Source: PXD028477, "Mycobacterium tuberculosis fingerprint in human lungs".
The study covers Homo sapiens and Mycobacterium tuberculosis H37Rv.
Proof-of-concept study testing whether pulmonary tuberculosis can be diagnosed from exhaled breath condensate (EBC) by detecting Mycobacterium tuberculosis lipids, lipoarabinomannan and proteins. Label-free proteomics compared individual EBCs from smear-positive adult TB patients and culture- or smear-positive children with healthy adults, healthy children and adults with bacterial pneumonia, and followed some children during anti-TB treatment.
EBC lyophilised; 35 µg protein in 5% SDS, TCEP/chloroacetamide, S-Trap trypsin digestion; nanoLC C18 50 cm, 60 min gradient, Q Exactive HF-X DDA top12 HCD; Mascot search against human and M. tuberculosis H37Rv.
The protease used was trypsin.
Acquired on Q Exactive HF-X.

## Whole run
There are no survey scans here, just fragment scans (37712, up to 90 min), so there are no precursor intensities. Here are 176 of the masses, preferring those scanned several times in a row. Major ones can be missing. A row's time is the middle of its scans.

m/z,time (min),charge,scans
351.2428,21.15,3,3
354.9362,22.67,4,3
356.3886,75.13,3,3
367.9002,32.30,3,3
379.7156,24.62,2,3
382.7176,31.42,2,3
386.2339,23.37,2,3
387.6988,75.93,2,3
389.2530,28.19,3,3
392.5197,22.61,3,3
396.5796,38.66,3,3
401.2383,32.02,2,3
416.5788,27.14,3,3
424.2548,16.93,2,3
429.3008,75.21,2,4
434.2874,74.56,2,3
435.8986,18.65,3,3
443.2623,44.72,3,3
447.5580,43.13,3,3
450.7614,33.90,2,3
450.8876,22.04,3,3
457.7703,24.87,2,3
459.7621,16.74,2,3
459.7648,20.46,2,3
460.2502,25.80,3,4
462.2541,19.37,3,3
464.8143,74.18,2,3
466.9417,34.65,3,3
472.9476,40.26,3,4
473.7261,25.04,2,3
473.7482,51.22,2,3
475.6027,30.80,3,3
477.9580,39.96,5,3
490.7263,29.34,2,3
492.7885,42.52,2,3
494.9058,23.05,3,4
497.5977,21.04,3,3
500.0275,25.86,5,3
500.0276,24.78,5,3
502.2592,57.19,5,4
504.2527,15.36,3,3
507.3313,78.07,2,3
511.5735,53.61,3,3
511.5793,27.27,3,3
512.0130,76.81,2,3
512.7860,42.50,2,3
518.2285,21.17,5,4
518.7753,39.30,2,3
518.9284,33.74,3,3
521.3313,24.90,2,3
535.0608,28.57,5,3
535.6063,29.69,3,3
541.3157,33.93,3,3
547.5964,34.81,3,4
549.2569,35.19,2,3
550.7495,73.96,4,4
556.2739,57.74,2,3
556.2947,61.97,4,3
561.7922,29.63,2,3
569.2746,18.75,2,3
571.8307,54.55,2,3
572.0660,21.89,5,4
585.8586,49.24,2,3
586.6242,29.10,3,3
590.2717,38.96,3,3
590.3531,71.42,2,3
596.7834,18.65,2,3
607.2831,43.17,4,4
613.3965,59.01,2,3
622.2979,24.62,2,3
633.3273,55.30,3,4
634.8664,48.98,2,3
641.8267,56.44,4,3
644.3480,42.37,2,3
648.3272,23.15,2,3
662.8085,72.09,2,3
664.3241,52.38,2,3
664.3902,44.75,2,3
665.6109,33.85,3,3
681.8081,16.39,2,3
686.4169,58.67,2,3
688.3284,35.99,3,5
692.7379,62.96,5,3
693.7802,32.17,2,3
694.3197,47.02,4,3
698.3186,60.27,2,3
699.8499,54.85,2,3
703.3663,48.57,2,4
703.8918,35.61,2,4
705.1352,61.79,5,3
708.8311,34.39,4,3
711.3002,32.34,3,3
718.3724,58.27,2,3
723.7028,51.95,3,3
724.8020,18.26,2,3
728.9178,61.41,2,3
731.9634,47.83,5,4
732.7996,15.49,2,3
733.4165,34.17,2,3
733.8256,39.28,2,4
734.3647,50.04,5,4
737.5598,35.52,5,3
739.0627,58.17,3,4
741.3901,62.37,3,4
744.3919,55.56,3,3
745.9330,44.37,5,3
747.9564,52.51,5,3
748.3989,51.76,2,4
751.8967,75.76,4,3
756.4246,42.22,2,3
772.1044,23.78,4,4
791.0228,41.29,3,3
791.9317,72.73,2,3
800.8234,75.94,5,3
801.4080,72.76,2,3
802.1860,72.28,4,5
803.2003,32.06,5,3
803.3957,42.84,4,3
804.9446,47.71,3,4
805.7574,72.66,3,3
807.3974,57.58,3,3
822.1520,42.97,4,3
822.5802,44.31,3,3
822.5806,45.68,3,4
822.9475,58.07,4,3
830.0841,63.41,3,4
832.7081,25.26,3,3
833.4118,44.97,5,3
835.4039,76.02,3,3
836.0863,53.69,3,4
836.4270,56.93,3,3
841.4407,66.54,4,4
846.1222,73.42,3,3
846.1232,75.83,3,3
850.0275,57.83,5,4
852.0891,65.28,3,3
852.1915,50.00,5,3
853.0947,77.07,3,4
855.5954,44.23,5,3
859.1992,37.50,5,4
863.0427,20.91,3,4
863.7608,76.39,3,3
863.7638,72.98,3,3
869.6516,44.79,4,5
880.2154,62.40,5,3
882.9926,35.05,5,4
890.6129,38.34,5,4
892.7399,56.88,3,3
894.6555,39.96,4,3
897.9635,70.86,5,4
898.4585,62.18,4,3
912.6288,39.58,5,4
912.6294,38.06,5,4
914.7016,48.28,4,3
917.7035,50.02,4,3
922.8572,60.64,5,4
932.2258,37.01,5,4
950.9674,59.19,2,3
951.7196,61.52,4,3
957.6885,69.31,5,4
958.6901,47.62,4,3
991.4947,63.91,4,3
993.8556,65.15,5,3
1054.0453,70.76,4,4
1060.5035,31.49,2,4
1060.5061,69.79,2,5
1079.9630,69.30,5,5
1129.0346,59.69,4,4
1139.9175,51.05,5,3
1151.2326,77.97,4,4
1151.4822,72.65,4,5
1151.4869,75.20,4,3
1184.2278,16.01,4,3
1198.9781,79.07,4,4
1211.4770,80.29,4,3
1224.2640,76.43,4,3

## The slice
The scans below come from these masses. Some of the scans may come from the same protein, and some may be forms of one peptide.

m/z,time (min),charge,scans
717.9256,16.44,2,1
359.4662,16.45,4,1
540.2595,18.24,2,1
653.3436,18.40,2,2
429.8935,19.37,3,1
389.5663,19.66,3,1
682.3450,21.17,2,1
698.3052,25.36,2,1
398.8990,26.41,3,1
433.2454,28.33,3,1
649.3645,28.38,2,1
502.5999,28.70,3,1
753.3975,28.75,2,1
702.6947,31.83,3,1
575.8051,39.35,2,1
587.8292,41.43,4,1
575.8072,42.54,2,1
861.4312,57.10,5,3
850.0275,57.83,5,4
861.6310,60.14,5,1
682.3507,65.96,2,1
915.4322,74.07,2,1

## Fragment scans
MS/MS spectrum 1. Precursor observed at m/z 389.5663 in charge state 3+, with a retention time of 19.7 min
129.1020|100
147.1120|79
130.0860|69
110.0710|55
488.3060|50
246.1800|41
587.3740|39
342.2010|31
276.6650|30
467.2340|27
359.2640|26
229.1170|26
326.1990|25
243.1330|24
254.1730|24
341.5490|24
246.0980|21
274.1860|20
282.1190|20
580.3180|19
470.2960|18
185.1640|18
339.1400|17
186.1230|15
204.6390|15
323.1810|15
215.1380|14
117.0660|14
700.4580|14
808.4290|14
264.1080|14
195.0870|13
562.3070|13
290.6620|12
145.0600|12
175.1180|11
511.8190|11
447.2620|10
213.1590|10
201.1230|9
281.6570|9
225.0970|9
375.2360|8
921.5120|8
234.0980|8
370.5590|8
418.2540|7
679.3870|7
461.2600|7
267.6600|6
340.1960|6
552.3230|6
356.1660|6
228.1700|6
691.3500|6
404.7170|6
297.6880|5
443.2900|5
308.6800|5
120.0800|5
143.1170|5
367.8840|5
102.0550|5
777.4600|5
Annotation:
  102.0550 immonium E
  110.0710 immonium H
  117.0660 a2+
  129.1020 y1-H2O+
  130.0860 y1-NH3+
  145.0600 b2+
  147.1120 y1+
  185.1640 int. IV-CO
  186.1230 int. GK
  195.0870 int. HG
  201.1230 int. VE-CO
  213.1590 int. IV
  215.1380 int. EL-CO
  225.0970 int. SH
  228.1700 y2-H2O+
  229.1170 int. VE
  243.1330 int. EL
  246.1800 y2+
  264.1080 b3-H2O+
  281.6570 b6-H2O++
  282.1190 b3+
  290.6620 b6++
  323.1810 int. HGK
  339.1400 b4+
  340.1960 b7++
  341.5490 y9+++
  342.2010 int. IVE
  359.2640 y3+
  370.5590 y10+++
  404.7170 b8++
  443.2900 y8++
  461.2600 b9++
  467.2340 b5+
  470.2960 y4-H2O+
  488.3060 y4+
  511.8190 y9++
  552.3230 a6+
  562.3070 b6-H2O+
  580.3180 b6+
  587.3740 y5+
  679.3870 b7+
  700.4580 y6+
  808.4290 b8+
  921.5120 b9+
Proposed sequence: GSHGKIVELVK (99%)

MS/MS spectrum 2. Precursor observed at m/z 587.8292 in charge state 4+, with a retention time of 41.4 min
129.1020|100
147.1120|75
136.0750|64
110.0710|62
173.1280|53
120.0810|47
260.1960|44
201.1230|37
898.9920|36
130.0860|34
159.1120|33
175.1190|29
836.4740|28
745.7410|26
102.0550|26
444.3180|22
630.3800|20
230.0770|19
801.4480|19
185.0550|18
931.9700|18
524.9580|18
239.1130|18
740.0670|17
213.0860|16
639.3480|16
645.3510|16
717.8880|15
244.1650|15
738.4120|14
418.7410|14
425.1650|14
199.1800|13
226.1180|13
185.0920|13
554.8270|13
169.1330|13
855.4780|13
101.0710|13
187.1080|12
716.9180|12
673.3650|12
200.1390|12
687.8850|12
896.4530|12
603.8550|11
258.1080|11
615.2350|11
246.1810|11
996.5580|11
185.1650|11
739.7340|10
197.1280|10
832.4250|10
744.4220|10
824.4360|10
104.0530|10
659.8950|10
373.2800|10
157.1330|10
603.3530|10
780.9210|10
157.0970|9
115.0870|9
Annotation:
  102.0550 immonium E
  110.0710 immonium H
  129.1020 y1-H2O+
  130.0860 y1-NH3+
  147.1120 y1+
  169.1330 int. VP-CO
  173.1280 a2+
  197.1280 int. VP
  201.1230 b2+
  230.0770 int. ND
  239.1130 int. TH
  258.1080 int. GEA
  260.1960 y2+
  373.2800 y3+
  444.3180 y4+
  554.8270 b10++
  603.3530 b11++
  603.8550 b11++ 13C
  630.3800 y6+
  639.3480 b6+
  645.3510 y18+++
  659.8950 b12++
  716.9180 b13++
  744.4220 y7+
  745.7410 y21+++
  801.4480 y8+
  855.4780 y16++
  898.9920 y17++
Proposed sequence: ISLTHSLTRVPINDGNGEAILK (99%)

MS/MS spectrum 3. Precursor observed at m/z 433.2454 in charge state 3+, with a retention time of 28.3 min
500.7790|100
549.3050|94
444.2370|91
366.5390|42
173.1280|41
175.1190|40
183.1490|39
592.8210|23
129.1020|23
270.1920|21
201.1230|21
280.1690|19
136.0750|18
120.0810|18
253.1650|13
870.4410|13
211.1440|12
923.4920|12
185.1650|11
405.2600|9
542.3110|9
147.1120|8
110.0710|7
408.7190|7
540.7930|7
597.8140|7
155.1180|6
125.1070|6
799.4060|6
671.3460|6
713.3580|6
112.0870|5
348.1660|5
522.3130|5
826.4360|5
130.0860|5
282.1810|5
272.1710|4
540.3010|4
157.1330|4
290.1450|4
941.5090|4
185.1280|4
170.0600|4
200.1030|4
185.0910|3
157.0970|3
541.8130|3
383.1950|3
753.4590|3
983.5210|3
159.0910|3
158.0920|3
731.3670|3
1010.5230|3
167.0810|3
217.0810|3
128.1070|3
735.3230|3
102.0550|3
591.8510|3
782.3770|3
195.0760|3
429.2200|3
Annotation:
  102.0550 immonium E
  112.0870 immonium R-NH3
  157.0970 int. SP-CO
  157.1330 int. LA-CO
  158.0920 y1-NH3+
  167.0810 int. SP-H2O
  173.1280 a2+
  175.1190 y1+
  183.1490 int. PL-CO
  185.0910 int. SP
  185.1280 int. LA
  200.1030 int. AQ
  201.1230 b2+
  211.1440 int. PL
  270.1920 int. LR
  280.1690 y4++
  282.1810 int. PLA
  290.1450 y2+
  366.5390 y9+++
  408.7190 y6++
  429.2200 y3-NH3+
  444.2370 y7++
  500.7790 y8++
  540.3010 y9-H2O++
  540.7930 y9-NH3++
  549.3050 y9++
  592.8210 y10++
  671.3460 y5-NH3+
  799.4060 y6-NH3+
  870.4410 y7-NH3+
  983.5210 y8-NH3+
Proposed sequence: LSPLAQELRDR (99%)

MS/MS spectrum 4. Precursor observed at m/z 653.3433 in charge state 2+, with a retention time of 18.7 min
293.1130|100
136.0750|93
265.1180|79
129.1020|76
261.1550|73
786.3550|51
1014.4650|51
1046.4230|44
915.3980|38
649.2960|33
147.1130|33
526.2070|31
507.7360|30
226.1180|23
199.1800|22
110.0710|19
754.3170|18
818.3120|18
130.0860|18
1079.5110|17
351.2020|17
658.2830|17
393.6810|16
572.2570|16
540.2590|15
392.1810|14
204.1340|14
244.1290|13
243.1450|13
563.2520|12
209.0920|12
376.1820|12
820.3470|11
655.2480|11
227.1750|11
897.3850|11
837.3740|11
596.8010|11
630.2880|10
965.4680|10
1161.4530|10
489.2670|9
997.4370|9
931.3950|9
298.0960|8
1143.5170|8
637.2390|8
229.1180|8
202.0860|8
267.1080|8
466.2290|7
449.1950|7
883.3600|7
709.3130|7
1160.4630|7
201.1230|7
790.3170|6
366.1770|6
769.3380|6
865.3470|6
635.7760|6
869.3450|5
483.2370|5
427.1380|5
Annotation:
  129.1020 y1-H2O+
  130.0860 y1-NH3+
  147.1130 y1+
  199.1800 a2+
  204.1340 y2+
  227.1750 b2+
  351.2020 y3+
  466.2290 y4+
  483.2370 y8++
  540.2590 y9++
  596.8010 y10++
  709.3130 y6+
  820.3470 y7-NH3+
  837.3740 y7+
  965.4680 y8+
  1079.5110 y9+
Proposed sequence: ILNKQQDDFGK (99%)
Apparently also in the isolation window: YEVEHC(+57.02)LDNK (2+, m/z 653.79): y2+ 261.1550, b2+ 293.1130, y3+ 376.1820, b3+ 392.1810, y4+ 489.2670, y5+ 649.2960, b5+ 658.2830, y6+ 786.3550, b6+ 818.3120, y7+ 915.3980, b7+ 931.3950, y8+ 1014.4650, b8+ 1046.4230, b9+ 1160.4630

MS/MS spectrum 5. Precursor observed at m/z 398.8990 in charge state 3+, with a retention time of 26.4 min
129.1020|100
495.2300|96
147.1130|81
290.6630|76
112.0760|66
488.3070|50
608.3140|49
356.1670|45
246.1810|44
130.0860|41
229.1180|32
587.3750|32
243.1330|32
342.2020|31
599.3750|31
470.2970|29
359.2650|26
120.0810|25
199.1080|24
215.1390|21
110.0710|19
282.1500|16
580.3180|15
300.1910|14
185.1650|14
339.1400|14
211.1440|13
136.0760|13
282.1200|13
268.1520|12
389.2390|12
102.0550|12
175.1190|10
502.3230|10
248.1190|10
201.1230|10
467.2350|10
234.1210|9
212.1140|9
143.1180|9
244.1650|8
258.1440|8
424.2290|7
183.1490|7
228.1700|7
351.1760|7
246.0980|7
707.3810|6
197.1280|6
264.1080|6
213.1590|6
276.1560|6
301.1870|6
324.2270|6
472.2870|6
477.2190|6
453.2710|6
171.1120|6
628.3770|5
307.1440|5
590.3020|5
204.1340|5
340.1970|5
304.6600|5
Against scan 1, this peptide measures about 28.00 Da heavier. Shared peaks include that scan's b3+, b4+, y1+, y2+, y3+, y4+ and y5+. Shifted by that mass, divided by the ion's charge: that scan's b5+ to 495.2300, b6+ to 608.3140, b6++ to 304.6600, b7+ to 707.3810.
Annotation:
  102.0550 immonium E
  110.0710 immonium H
  129.1020 y1-H2O+
  130.0860 y1-NH3+
  147.1130 y1+
  185.1650 int. IV-CO
  201.1230 int. VE-CO
  213.1590 int. IV
  215.1390 int. EL-CO
  228.1700 y2-H2O+
  229.1180 int. VE
  243.1330 int. EL
  246.1810 y2+
  248.1190 b5++
  264.1080 b3-H2O+
  282.1200 b3+
  304.6600 b6++
  339.1400 b4+
  342.2020 int. IVE
  351.1760 int. HGK(+27.99)
  359.2650 y3+
  467.2350 a5+
  470.2970 y4-H2O+
  477.2190 b5-H2O+
  488.3070 y4+
  495.2300 b5+
  580.3180 a6+
  587.3750 y5+
  590.3020 b6-H2O+
  608.3140 b6+
  707.3810 b7+
Proposed sequence: GSHGK(+27.99)IVELVK (90%)

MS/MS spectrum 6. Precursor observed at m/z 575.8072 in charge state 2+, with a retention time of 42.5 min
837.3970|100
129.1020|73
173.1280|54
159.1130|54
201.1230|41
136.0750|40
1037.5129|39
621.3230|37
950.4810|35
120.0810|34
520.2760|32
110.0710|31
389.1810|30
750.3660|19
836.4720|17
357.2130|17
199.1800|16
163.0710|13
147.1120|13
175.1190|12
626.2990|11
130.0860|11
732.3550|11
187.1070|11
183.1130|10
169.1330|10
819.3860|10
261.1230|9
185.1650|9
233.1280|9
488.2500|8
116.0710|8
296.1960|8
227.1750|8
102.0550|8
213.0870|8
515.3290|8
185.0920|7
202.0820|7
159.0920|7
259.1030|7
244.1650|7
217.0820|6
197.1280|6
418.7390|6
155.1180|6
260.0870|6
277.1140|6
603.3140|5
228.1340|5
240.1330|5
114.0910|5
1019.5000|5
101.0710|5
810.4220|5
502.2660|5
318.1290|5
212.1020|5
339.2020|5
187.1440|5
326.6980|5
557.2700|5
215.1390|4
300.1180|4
Annotation:
  102.0550 immonium E
  129.1020 y1-H2O+
  130.0860 y1-NH3+
  136.0750 immonium Y
  147.1120 y1+
  173.1280 a2+
  183.1130 b2-H2O+
  201.1230 b2+
  217.0820 int. SE
  296.1960 b3-H2O+
  300.1180 int. SET-H2O
  318.1290 int. SET
  339.2020 y3-H2O+
  357.2130 y3+
  502.2660 y4-H2O+
  520.2760 y4+
  603.3140 y5-H2O+
  621.3230 y5+
  732.3550 y6-H2O+
  750.3660 y6+
  819.3860 y7-H2O+
  837.3970 y7+
  950.4810 y8+
  1019.5000 y9-H2O+
  1037.5129 y9+
Proposed sequence: LSISETYD(-18.01)LK (90%)

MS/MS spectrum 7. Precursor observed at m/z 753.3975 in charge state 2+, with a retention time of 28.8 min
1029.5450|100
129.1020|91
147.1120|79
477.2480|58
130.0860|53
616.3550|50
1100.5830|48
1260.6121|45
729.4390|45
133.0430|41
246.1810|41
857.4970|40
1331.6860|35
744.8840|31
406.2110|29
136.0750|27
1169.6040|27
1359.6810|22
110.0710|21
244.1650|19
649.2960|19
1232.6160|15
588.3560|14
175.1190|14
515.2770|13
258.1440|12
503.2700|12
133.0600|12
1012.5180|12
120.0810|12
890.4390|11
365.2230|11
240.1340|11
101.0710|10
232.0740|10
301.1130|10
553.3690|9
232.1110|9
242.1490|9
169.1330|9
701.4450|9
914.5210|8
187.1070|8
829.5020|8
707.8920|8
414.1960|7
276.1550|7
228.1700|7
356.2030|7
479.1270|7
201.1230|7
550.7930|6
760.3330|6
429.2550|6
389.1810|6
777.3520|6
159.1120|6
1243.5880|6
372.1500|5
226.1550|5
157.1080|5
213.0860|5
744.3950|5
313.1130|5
Annotation:
  101.0710 immonium Q
  120.0810 immonium F
  129.1020 y1-H2O+
  130.0860 y1-NH3+
  133.0430 immonium C(cam)
  147.1120 y1+
  228.1700 y2-H2O+
  232.0740 int. AC(+57.02)
  242.1490 int. LQ
  246.1810 y2+
  301.1130 int. QGD
  356.2030 b3+
  365.2230 b6++
  372.1500 int. QGDA
  389.1810 y7++
  406.2110 y3+
  414.1960 int. LQGD
  429.2550 b7++
  477.2480 y4+
  503.2700 b4+
  515.2770 b9++
  550.7930 b10++
  588.3560 a5+
  616.3550 b5+
  649.2960 y6+
  701.4450 a6+
  729.4390 b6+
  744.3950 prec-H2O++
  744.8840 prec-NH3++
  760.3330 y7-NH3+
  777.3520 y7+
  829.5020 a7+
  857.4970 b7+
  890.4390 y8+
  914.5210 b8+
  1012.5180 b9-NH3+
  1029.5450 b9+
  1100.5830 b10+
  1232.6160 a11+
  1243.5880 b11-NH3+
  1260.6121 b11+
  1331.6860 y12-H2O+
  1359.6810 b12+
Proposed sequence: RAQFILQGDAC(+57.02)VK (99%)

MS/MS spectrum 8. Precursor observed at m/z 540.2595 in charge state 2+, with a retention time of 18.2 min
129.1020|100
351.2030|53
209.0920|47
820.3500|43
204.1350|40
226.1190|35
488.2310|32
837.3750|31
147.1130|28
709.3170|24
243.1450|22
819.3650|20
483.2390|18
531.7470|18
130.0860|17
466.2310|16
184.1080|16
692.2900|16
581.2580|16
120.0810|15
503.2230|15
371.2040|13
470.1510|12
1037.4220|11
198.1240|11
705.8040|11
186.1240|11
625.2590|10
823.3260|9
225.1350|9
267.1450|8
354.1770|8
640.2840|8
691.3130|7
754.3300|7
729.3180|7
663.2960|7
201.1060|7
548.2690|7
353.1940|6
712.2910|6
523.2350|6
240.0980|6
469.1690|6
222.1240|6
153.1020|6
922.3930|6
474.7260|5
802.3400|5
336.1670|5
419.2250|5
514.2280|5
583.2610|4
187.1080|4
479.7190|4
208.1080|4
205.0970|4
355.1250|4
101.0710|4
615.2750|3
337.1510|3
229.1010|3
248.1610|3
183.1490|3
Relative to scan 4, the neutral mass is about 226.17 Da lighter. Shared peaks include scan 4's y1+, y2+, y3+, y4+, y6+, y7+ and y8++.
Annotation:
  101.0710 immonium Q
  120.0810 immonium F
  129.1020 y1-H2O+
  130.0860 y1-NH3+
  147.1130 y1+
  186.1240 y2-H2O+
  187.1080 y2-NH3+
  204.1350 y2+
  205.0970 int. FG
  225.1350 b2-H2O+
  226.1190 b2-NH3+
  243.1450 b2+
  351.2030 y3+
  353.1940 b3-H2O+
  354.1770 b3-NH3+
  371.2040 b3+
  466.2310 y4+
  474.7260 y8-NH3++
  483.2390 y8++
  531.7470 prec-NH3++
  581.2580 y5+
  691.3130 y6-H2O+
  692.2900 y6-NH3+
  709.3170 y6+
  712.2910 b6-NH3+
  729.3180 b6+
  819.3650 y7-H2O+
  820.3500 y7-NH3+
  837.3750 y7+
Proposed sequence: NKQQDDFGK (99%)

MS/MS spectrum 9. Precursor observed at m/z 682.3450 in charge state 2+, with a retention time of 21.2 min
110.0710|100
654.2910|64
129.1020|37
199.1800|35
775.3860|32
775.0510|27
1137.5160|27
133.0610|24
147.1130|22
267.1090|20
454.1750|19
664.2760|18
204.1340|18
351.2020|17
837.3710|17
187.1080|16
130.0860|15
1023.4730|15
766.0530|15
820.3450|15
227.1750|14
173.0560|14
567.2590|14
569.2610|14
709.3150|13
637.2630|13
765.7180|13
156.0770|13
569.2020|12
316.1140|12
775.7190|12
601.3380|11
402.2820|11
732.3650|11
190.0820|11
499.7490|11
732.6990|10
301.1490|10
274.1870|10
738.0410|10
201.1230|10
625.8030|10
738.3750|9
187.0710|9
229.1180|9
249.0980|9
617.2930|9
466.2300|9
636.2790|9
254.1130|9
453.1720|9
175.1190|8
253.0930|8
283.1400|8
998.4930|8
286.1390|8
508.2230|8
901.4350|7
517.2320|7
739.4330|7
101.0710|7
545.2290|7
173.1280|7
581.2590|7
Against scan 4, this peptide measures about 58.00 Da heavier. The peaks in common include scan 4's b2+, y1+, y2+, y3+, y4+, y6+ and y7+. Shifted by that mass, divided by the ion's charge: that scan's y8+ to 1023.4730, y9+ to 1137.5160, y9++ to 569.2610, y10++ to 625.8030.
Annotation:
  101.0710 immonium Q
  129.1020 y1-H2O+
  130.0860 y1-NH3+
  147.1130 y1+
  187.1080 y2-NH3+
  199.1800 a2+
  204.1340 y2+
  227.1750 b2+
  351.2020 y3+
  466.2300 y4+
  569.2610 y9++
  581.2590 y5+
  617.2930 y10-NH3++
  625.8030 y10++
  709.3150 y6+
  820.3450 y7-NH3+
  837.3710 y7+
  1023.4730 y8+
  1137.5160 y9+
Proposed sequence: ILNK(+58.01)QQDDFGK (75%)

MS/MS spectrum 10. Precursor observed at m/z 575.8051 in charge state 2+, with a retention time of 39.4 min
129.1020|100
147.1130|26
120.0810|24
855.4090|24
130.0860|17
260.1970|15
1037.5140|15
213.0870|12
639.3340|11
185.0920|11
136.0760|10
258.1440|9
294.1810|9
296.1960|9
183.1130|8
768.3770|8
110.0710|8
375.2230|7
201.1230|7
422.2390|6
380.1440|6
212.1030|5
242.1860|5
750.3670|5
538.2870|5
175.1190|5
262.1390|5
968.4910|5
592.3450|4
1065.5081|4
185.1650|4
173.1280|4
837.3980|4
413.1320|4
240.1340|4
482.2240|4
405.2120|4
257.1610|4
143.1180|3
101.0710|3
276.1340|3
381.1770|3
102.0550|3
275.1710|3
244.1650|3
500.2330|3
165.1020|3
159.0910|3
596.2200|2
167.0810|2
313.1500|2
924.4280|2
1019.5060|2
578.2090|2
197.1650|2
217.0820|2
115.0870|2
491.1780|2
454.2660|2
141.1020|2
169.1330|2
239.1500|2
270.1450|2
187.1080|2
Annotation:
  102.0550 immonium E
  129.1020 y1-H2O+
  130.0860 y1-NH3+
  136.0760 immonium Y
  147.1130 y1+
  165.1020 b2-H2O+
  183.1130 b2+
  242.1860 y2-H2O+
  260.1970 y2+
  270.1450 int. S(-18.01)IS
  296.1960 b3+
  375.2230 y3+
  380.1440 int. TYD
  538.2870 y4+
  639.3340 y5+
  750.3670 y6-H2O+
  768.3770 y6+
  837.3980 y7-H2O+
  855.4090 y7+
  968.4910 y8+
  1019.5060 y9-H2O+
  1037.5140 y9+
Proposed sequence: LS(-18.01)ISETYDLK (90%)

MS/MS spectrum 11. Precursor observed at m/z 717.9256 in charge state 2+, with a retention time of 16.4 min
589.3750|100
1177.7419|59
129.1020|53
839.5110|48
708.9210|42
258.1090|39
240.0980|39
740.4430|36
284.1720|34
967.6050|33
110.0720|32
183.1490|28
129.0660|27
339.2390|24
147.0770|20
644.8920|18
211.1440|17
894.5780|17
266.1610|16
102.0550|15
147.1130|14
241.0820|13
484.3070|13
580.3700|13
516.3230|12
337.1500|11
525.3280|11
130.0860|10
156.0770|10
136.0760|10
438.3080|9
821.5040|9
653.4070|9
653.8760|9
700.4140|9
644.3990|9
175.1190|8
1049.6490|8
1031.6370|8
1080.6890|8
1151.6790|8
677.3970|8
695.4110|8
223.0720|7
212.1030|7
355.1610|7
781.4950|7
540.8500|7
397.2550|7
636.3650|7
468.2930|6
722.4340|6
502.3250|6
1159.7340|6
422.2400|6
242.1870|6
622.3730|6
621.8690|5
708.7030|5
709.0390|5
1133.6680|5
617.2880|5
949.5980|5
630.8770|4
Annotation:
  102.0550 a1+
  110.0720 immonium H
  129.1020 y1-H2O+
  130.0860 y1-NH3+
  147.1130 y1+
  183.1490 int. PL-CO
  211.1440 int. PL
  240.0980 b2-H2O+
  241.0820 b2-NH3+
  242.1870 int. LK
  258.1090 b2+
  266.1610 y2-H2O+
  284.1720 y2+
  337.1500 b3-H2O+
  339.2390 int. PLK
  355.1610 b3+
  397.2550 y3+
  438.3080 int. PLKV
  468.2930 y4+
  484.3070 y8++
  540.8500 y9++
  580.3700 y10-H2O++
  589.3750 y10++
  636.3650 b11-NH3++
  644.3990 y11-H2O++
  644.8920 y11-NH3++
  653.4070 y5+
  677.3970 b6-H2O+
  695.4110 b6+
  708.9210 prec-H2O++
  722.4340 y6-H2O+
  740.4430 y6+
  821.5040 y7-H2O+
  839.5110 y7+
  949.5980 y8-H2O+
  967.6050 y8+
  1080.6890 y9+
  1133.6680 b10-H2O+
  1151.6790 b10+
  1159.7340 y10-H2O+
  1177.7419 y10+
Proposed sequence: EQPLKVSK(+57.02)ALHK (75%)

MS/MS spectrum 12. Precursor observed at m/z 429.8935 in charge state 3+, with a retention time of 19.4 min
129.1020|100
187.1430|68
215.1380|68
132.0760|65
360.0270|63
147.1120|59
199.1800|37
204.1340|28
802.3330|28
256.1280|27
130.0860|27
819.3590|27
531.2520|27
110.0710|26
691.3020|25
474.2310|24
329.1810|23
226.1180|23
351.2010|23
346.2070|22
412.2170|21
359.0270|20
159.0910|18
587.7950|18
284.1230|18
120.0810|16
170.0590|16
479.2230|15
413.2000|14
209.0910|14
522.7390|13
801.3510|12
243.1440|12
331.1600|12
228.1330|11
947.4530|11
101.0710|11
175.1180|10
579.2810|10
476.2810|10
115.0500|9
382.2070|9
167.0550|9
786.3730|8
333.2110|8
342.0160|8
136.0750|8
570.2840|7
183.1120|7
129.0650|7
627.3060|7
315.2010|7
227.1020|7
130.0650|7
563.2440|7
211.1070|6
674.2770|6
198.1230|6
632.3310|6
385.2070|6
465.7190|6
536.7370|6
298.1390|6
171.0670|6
Annotation:
  101.0710 immonium Q
  120.0810 immonium F
  129.1020 y1-H2O+
  130.0860 y1-NH3+
  147.1120 y1+
  199.1800 a2+
  204.1340 y2+
  351.2010 y3+
  465.7190 y8-NH3++
  474.2310 y8++
  522.7390 y9-NH3++
  531.2520 y9++
  563.2440 y5+
  579.2810 y10-NH3++
  587.7950 y10++
  674.2770 y6-NH3+
  691.3020 y6+
  801.3510 y7-H2O+
  802.3330 y7-NH3+
  819.3590 y7+
  947.4530 y8+
Proposed sequence: ILNKQQD(-18.01)DFGK (45%); ILNKQQDD(-18.01)FGK (45%)

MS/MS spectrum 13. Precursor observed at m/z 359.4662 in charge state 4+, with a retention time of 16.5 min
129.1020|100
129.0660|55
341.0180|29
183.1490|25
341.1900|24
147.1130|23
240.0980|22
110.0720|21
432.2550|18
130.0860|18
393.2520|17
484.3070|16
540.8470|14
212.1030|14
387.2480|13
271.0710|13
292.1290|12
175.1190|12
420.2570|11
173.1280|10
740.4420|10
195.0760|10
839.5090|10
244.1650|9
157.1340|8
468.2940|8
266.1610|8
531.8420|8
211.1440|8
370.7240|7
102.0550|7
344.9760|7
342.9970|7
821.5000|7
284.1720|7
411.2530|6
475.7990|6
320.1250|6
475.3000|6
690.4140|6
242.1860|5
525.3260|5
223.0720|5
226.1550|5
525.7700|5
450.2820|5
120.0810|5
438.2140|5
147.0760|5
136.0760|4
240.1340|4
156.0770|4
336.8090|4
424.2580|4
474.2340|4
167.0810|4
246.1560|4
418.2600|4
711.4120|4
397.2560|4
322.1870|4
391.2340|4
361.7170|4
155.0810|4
Annotation:
  102.0550 a1+
  110.0720 immonium H
  129.1020 y1-H2O+
  130.0860 y1-NH3+
  147.1130 y1+
  240.0980 b2-H2O+
  266.1610 y2-H2O+
  284.1720 y2+
  322.1870 int. ALH
  361.7170 y6-H2O++
  370.7240 y6++
  393.2520 y10+++
  397.2560 y3+
  411.2530 y7-H2O++
  420.2570 y7++
  450.2820 y4-H2O+
  468.2940 y4+
  475.3000 y8-H2O++
  475.7990 y8-H2O++ 13C
  484.3070 y8++
  531.8420 y9-H2O++
  540.8470 y9++
  740.4420 y6+
  821.5000 y7-H2O+
  839.5090 y7+
Proposed sequence: EQPLKVSK(+57.02)ALHK (75%)

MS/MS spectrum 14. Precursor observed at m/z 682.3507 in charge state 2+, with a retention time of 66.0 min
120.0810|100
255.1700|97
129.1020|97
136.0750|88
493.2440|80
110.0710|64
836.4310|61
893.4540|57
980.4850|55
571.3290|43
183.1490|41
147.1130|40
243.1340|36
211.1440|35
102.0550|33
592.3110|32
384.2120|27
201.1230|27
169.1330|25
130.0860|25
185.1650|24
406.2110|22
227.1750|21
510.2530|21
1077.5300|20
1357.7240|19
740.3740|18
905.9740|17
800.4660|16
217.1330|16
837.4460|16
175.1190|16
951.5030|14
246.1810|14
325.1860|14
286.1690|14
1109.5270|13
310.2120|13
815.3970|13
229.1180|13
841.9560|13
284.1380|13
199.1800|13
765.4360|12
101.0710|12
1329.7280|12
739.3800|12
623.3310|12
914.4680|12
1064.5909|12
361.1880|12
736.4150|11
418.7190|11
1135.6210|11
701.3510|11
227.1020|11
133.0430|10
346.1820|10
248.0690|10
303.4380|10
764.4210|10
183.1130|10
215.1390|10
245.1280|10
Annotation:
  102.0550 immonium E
  120.0810 immonium F
  129.1020 y1-H2O+
  130.0860 y1-NH3+
  133.0430 immonium C(cam)
  147.1130 y1+
  215.1390 int. LE-CO
  217.1330 int. PF-CO
  227.1750 a2+
  243.1340 int. LE
  245.1280 int. PF
  246.1810 y2+
  248.0690 int. SC(+57.02)
  255.1700 b2+
  361.1880 y6-H2O++
  384.2120 b3+
  406.2110 y3+
  418.7190 y7++
  493.2440 y4+
  510.2530 b5-H2O+
  592.3110 y5+
  739.3800 y6+
  836.4310 y7+
  893.4540 y8+
  980.4850 y9+
  1109.5270 y10+
Proposed sequence: (+27.99)-ILESGPFVSC(+57.02)VK (85%)

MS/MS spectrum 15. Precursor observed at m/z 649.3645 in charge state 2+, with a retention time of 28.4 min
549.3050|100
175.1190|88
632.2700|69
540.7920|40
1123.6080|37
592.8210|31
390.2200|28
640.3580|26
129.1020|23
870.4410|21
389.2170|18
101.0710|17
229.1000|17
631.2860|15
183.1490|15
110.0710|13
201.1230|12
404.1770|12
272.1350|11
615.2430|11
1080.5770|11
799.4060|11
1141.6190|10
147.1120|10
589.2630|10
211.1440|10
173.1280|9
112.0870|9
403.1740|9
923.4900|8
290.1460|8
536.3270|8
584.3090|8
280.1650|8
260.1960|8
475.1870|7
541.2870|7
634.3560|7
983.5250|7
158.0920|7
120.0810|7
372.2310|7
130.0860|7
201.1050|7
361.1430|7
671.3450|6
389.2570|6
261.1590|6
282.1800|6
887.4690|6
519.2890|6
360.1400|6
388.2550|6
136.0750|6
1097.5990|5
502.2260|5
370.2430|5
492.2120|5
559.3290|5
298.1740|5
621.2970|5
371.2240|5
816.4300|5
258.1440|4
Same neutral mass as scan 3, at another charge and at about the same time. Shared peaks include that scan's b2+, y1+, y2+, y9++ and y10++.
Annotation:
  101.0710 immonium Q
  112.0870 immonium R-NH3
  158.0920 y1-NH3+
  173.1280 a2+
  175.1190 y1+
  183.1490 int. PL-CO
  201.1230 b2+
  211.1440 int. PL
  272.1350 y2-H2O+
  280.1650 b3-H2O+
  282.1800 int. PLA
  290.1460 y2+
  298.1740 b3+
  540.7920 y9-NH3++
  549.3050 y9++
  559.3290 y4+
  584.3090 y10-NH3++
  592.8210 y10++
  640.3580 prec-H2O++
  671.3450 y5-NH3+
  799.4060 y6-NH3+
  816.4300 y6+
  870.4410 y7-NH3+
  887.4690 y7+
  983.5250 y8-NH3+
  1080.5770 y9-NH3+
  1097.5990 y9+
  1123.6080 b10+
Proposed sequence: LSPLAQELRDR (99%)

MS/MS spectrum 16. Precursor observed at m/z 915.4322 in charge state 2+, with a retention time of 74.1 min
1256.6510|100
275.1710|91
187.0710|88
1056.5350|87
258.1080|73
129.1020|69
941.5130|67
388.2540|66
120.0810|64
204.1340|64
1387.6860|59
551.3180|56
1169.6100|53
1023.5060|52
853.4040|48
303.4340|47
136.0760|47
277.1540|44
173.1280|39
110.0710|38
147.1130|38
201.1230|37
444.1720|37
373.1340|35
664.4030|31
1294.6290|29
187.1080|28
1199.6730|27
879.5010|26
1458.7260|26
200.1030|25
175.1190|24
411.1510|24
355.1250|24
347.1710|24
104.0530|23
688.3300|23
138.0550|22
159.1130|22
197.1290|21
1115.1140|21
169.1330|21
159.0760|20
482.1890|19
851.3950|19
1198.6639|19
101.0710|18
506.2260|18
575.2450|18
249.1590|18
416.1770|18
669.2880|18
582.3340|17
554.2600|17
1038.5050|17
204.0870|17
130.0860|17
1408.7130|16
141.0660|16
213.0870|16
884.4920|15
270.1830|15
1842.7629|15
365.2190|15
Annotation: none
Proposed sequence: no peptide assigned
Several fragments fit a peptide of similar m/z: GEADAMSLDGGYLYIAGK (2+, m/z 915.93): y1+ 147.1130, b2+ 187.0710, y2+ 204.1340, b3+ 258.1080, y3+ 275.1710, b4+ 373.1340, y4+ 388.2540, b5+ 444.1720, y5+ 551.3180, y6+ 664.4030, y8+ 884.4920, y9+ 941.5130, y10+ 1056.5350, y12+ 1256.6510, y13+ 1387.6860, y14+ 1458.7260

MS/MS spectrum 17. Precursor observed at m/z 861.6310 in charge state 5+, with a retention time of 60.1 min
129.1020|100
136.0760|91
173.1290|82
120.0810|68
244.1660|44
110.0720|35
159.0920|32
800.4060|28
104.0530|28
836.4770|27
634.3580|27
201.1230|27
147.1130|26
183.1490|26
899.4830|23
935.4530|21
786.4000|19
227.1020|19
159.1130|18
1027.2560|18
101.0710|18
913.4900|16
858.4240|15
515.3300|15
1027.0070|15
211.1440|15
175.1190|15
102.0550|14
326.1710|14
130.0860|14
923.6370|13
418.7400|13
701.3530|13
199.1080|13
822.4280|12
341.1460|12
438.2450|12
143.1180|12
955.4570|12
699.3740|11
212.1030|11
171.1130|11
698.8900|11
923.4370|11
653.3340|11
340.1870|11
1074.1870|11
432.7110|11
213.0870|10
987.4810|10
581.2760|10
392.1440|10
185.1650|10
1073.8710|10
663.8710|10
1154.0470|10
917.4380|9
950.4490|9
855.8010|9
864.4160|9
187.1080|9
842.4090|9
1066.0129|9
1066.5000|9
Annotation:
  101.0710 immonium Q
  102.0550 immonium E
  110.0720 immonium H
  120.0810 immonium F
  129.1020 y1-H2O+
  130.0860 y1-NH3+
  147.1130 y1+
  159.0920 immonium W
  173.1290 a2+
  187.1080 y2-NH3+
  201.1230 b2+
  438.2450 y4+
  653.3340 y6+
  786.4000 b8+
  800.4060 y7+
  842.4090 y14-NH3++
  899.4830 b9+
  913.4900 y8+
  917.4380 y23+++
  955.4570 y24+++
  1066.0129 y18-NH3++
Proposed sequence: TVGGKEDVIWELLNHAQEHFGKDK(+58.01)PDNFQLFQSPHGK (15%); TVGGKEDVIWELLNHAQEHFGK(+58.01)DKPDNFQLFQSPHGK (15%)

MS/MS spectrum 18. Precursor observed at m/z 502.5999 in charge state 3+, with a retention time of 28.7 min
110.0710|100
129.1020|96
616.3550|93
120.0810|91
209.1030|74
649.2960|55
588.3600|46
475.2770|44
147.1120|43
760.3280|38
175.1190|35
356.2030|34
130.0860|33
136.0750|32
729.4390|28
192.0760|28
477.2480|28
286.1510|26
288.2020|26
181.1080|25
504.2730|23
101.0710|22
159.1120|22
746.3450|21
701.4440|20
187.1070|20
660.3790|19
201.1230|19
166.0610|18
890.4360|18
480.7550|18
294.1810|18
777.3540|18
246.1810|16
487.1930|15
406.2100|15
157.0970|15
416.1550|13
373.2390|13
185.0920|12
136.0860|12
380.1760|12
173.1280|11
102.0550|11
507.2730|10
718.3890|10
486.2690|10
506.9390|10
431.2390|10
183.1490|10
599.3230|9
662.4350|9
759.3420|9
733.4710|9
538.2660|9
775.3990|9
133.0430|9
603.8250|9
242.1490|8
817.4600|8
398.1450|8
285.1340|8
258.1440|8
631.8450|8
The same neutral mass as scan 7, in a different charge state and at about the same time. Recurring here: that scan's b6+, y1+, y2+, y3+, y4+, y6+, y7+ and y8+.
Annotation:
  101.0710 immonium Q
  120.0810 immonium F
  129.1020 y1-H2O+
  130.0860 y1-NH3+
  133.0430 immonium C(cam)
  147.1120 y1+
  246.1810 y2+
  356.2030 b3+
  380.1760 y7-H2O++
  406.2100 y3+
  477.2480 y4+
  588.3600 a5+
  599.3230 b5-NH3+
  616.3550 b5+
  649.2960 y6+
  701.4440 a6+
  729.4390 b6+
  759.3420 y7-H2O+
  760.3280 y7-NH3+
  777.3540 y7+
  890.4360 y8+
Proposed sequence: RAQFILQGDAC(+57.02)VK (99%)

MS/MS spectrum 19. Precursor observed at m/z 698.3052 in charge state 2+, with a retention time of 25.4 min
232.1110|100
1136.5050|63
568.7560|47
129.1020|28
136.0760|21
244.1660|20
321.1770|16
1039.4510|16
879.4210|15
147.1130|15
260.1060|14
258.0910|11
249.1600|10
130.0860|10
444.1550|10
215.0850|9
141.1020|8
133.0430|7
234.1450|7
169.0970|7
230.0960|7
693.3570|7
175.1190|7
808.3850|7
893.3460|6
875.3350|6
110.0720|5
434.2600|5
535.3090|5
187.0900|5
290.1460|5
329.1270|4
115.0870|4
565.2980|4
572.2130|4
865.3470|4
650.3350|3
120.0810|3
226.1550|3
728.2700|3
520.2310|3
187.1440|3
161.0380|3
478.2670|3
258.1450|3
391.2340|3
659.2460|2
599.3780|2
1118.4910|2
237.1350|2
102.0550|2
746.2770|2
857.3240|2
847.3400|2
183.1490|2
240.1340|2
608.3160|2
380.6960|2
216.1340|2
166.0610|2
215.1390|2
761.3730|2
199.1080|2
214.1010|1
Annotation:
  120.0810 immonium F
  129.1020 y1-H2O+
  130.0860 y1-NH3+
  133.0430 a1+
  147.1130 y1+
  226.1550 y2-H2O+
  230.0960 int. PC(+57.02)-CO
  232.1110 a2+
  244.1660 y2+
  258.0910 int. PC(+57.02)
  260.1060 b2+
  329.1270 int. PC(+57.02)A
  391.2340 y3+
  444.1550 int. PC(+57.02)AD
  478.2670 y4+
  520.2310 y9++
  565.2980 y5+
  568.7560 y10++
  572.2130 int. PC(+57.02)ADQ
  659.2460 int. PC(+57.02)ADQS
  693.3570 y6+
  808.3850 y7+
  879.4210 y8+
  1039.4510 y9+
  1118.4910 y10-H2O+
  1136.5050 y10+
Proposed sequence: C(+57.02)VPC(+57.02)ADQSSFPK (99%)

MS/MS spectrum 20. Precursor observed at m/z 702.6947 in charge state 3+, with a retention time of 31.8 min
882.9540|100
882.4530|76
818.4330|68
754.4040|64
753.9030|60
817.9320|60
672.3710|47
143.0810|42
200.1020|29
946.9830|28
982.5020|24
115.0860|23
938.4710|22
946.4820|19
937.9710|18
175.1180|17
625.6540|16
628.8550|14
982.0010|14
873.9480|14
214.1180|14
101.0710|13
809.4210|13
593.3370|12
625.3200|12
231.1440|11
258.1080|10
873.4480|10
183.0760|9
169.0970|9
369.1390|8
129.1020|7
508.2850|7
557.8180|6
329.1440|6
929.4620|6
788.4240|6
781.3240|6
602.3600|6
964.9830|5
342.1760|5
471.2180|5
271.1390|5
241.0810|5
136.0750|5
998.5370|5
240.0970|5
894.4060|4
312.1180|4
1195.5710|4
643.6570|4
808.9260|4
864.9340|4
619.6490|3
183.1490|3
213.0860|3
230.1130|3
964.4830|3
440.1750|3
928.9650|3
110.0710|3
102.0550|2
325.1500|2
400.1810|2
Annotation:
  101.0710 immonium Q
  102.0550 immonium E
  115.0860 a2+
  136.0750 immonium Y
  143.0810 b2+
  175.1180 y1+
  200.1020 int. AQ
  214.1180 b3+
  230.1130 int. SAA
  240.0970 int. QE-H2O
  258.1080 int. QE
  271.1390 int. AAQ
  325.1500 b4-NH3+
  329.1440 int. AQE
  342.1760 b4+
  400.1810 int. AAQE
  471.2180 b5+
  508.2850 y10++
  557.8180 y11++
  593.3370 y12++
  602.3600 y6+
  628.8550 y13++
  672.3710 y14++
  753.9030 y15++
  754.4040 y15++ 13C
  788.4240 y8+
  808.9260 y16-H2O++
  809.4210 y16-NH3++
  817.9320 y16++
  818.4330 y16++ 13C
  873.4480 y17-H2O++
  873.9480 y17-NH3++
  882.4530 y17++
  882.9540 y17++ 13C
  937.9710 y18-NH3++
  938.4710 y18-NH3++ 13C
  946.4820 y18++
  946.9830 y18++ 13C
  982.0010 y19++
  982.5020 y19++ 13C
  998.5370 y10-NH3+
Proposed sequence: AAAQEQYSAAVARGESAGLVR selected as M+1 (90%)

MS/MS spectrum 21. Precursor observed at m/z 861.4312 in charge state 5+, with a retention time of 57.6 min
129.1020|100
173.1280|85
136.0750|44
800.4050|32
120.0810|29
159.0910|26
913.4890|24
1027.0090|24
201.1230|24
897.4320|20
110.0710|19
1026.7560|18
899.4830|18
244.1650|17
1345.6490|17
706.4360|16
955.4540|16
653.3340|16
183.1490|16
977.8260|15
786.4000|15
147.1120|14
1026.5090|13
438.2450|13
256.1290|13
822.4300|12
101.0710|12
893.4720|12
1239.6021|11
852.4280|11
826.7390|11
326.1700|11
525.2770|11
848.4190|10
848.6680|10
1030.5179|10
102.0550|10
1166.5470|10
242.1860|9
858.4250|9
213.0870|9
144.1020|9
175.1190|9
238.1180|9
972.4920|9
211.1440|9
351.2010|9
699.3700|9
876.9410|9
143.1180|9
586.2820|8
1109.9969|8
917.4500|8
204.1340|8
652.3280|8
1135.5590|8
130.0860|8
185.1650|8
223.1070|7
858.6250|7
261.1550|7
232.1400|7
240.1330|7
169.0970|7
Annotation:
  101.0710 immonium Q
  102.0550 immonium E
  110.0710 immonium H
  120.0810 immonium F
  129.1020 y1-H2O+
  130.0860 y1-NH3+
  147.1120 y1+
  159.0910 immonium W
  173.1280 a2+
  201.1230 b2+
  204.1340 y2+
  240.1330 b3-H2O+
  438.2450 y4+
  525.2770 y5+
  653.3340 y6+
  786.4000 b8+
  800.4050 y7+
  899.4830 b9+
  913.4890 y8+
  1030.5179 y26+++
  1135.5590 y28+++
Proposed sequence: TVGGKEDVIWELLNHAQEHFGK(+57.02)DKPDNFQLFQSPHGK (10%); TVGGKEDVIWELLNHAQEHFGKDK(+57.02)PDNFQLFQSPHGK (10%); TVGGKEDVIWELLNH(+57.02)AQEHFGKDKPDNFQLFQSPHGK (5%); TVGGKEDVIWELLNHAQEH(+57.02)FGKDKPDNFQLFQSPHGK (5%)

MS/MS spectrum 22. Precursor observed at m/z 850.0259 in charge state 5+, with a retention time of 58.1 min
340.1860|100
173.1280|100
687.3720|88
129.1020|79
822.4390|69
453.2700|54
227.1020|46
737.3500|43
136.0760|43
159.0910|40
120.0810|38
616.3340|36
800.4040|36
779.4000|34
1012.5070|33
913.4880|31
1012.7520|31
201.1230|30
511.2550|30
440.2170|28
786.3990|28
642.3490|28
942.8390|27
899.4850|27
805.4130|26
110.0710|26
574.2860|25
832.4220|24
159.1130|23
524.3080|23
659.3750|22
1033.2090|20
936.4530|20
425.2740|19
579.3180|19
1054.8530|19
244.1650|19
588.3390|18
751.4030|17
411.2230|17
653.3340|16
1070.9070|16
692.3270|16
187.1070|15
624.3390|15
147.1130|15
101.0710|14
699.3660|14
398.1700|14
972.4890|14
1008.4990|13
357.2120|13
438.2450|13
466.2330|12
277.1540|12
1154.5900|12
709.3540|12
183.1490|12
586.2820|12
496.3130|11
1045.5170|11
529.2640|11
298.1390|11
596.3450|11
Annotation:
  101.0710 immonium Q
  110.0710 immonium H
  120.0810 immonium F
  129.1020 y1-H2O+
  147.1130 y1+
  159.0910 immonium W
  173.1280 a2+
  187.1070 y2-NH3+
  201.1230 b2+
  438.2450 y4+
  653.3340 y6+
  709.3540 y12++
  786.3990 b8+
  800.4040 y7+
  899.4850 b9+
  913.4880 y8+
  1045.5170 y18++
Proposed sequence: TVGGKEDVIWELLNHAQEHFGKDKPDNFQLFQSPHGK (90%)

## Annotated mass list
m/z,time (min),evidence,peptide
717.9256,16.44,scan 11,EQPLKVSK(+57.02)ALHK (uncertain)
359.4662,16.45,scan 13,EQPLKVSK(+57.02)ALHK (uncertain)
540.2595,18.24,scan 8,NKQQDDFGK
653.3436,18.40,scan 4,ILNKQQDDFGK
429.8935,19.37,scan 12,ILNKQQD(-18.01)DFGK (site uncertain)
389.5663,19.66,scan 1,GSHGKIVELVK
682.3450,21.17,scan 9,ILNK(+58.01)QQDDFGK (uncertain)
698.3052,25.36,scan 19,C(+57.02)VPC(+57.02)ADQSSFPK
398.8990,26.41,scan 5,GSHGK(+27.99)IVELVK
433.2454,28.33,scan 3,LSPLAQELRDR
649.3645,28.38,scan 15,LSPLAQELRDR
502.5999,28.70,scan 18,RAQFILQGDAC(+57.02)VK
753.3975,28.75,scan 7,RAQFILQGDAC(+57.02)VK
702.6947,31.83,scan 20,AAAQEQYSAAVARGESAGLVR selected as M+1
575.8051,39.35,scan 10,LS(-18.01)ISETYDLK
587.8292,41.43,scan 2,ISLTHSLTRVPINDGNGEAILK
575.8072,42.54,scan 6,LSISETYD(-18.01)LK
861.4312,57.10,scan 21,TVGGKEDVIWELLNHAQEHFGK(+57.02)DKPDNFQLFQSPHGK (only a guess)
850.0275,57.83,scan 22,TVGGKEDVIWELLNHAQEHFGKDKPDNFQLFQSPHGK
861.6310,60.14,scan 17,TVGGKEDVIWELLNHAQEHFGKDK(+58.01)PDNFQLFQSPHGK (only a guess)
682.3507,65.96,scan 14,(+27.99)-ILESGPFVSC(+57.02)VK
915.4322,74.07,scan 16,unassigned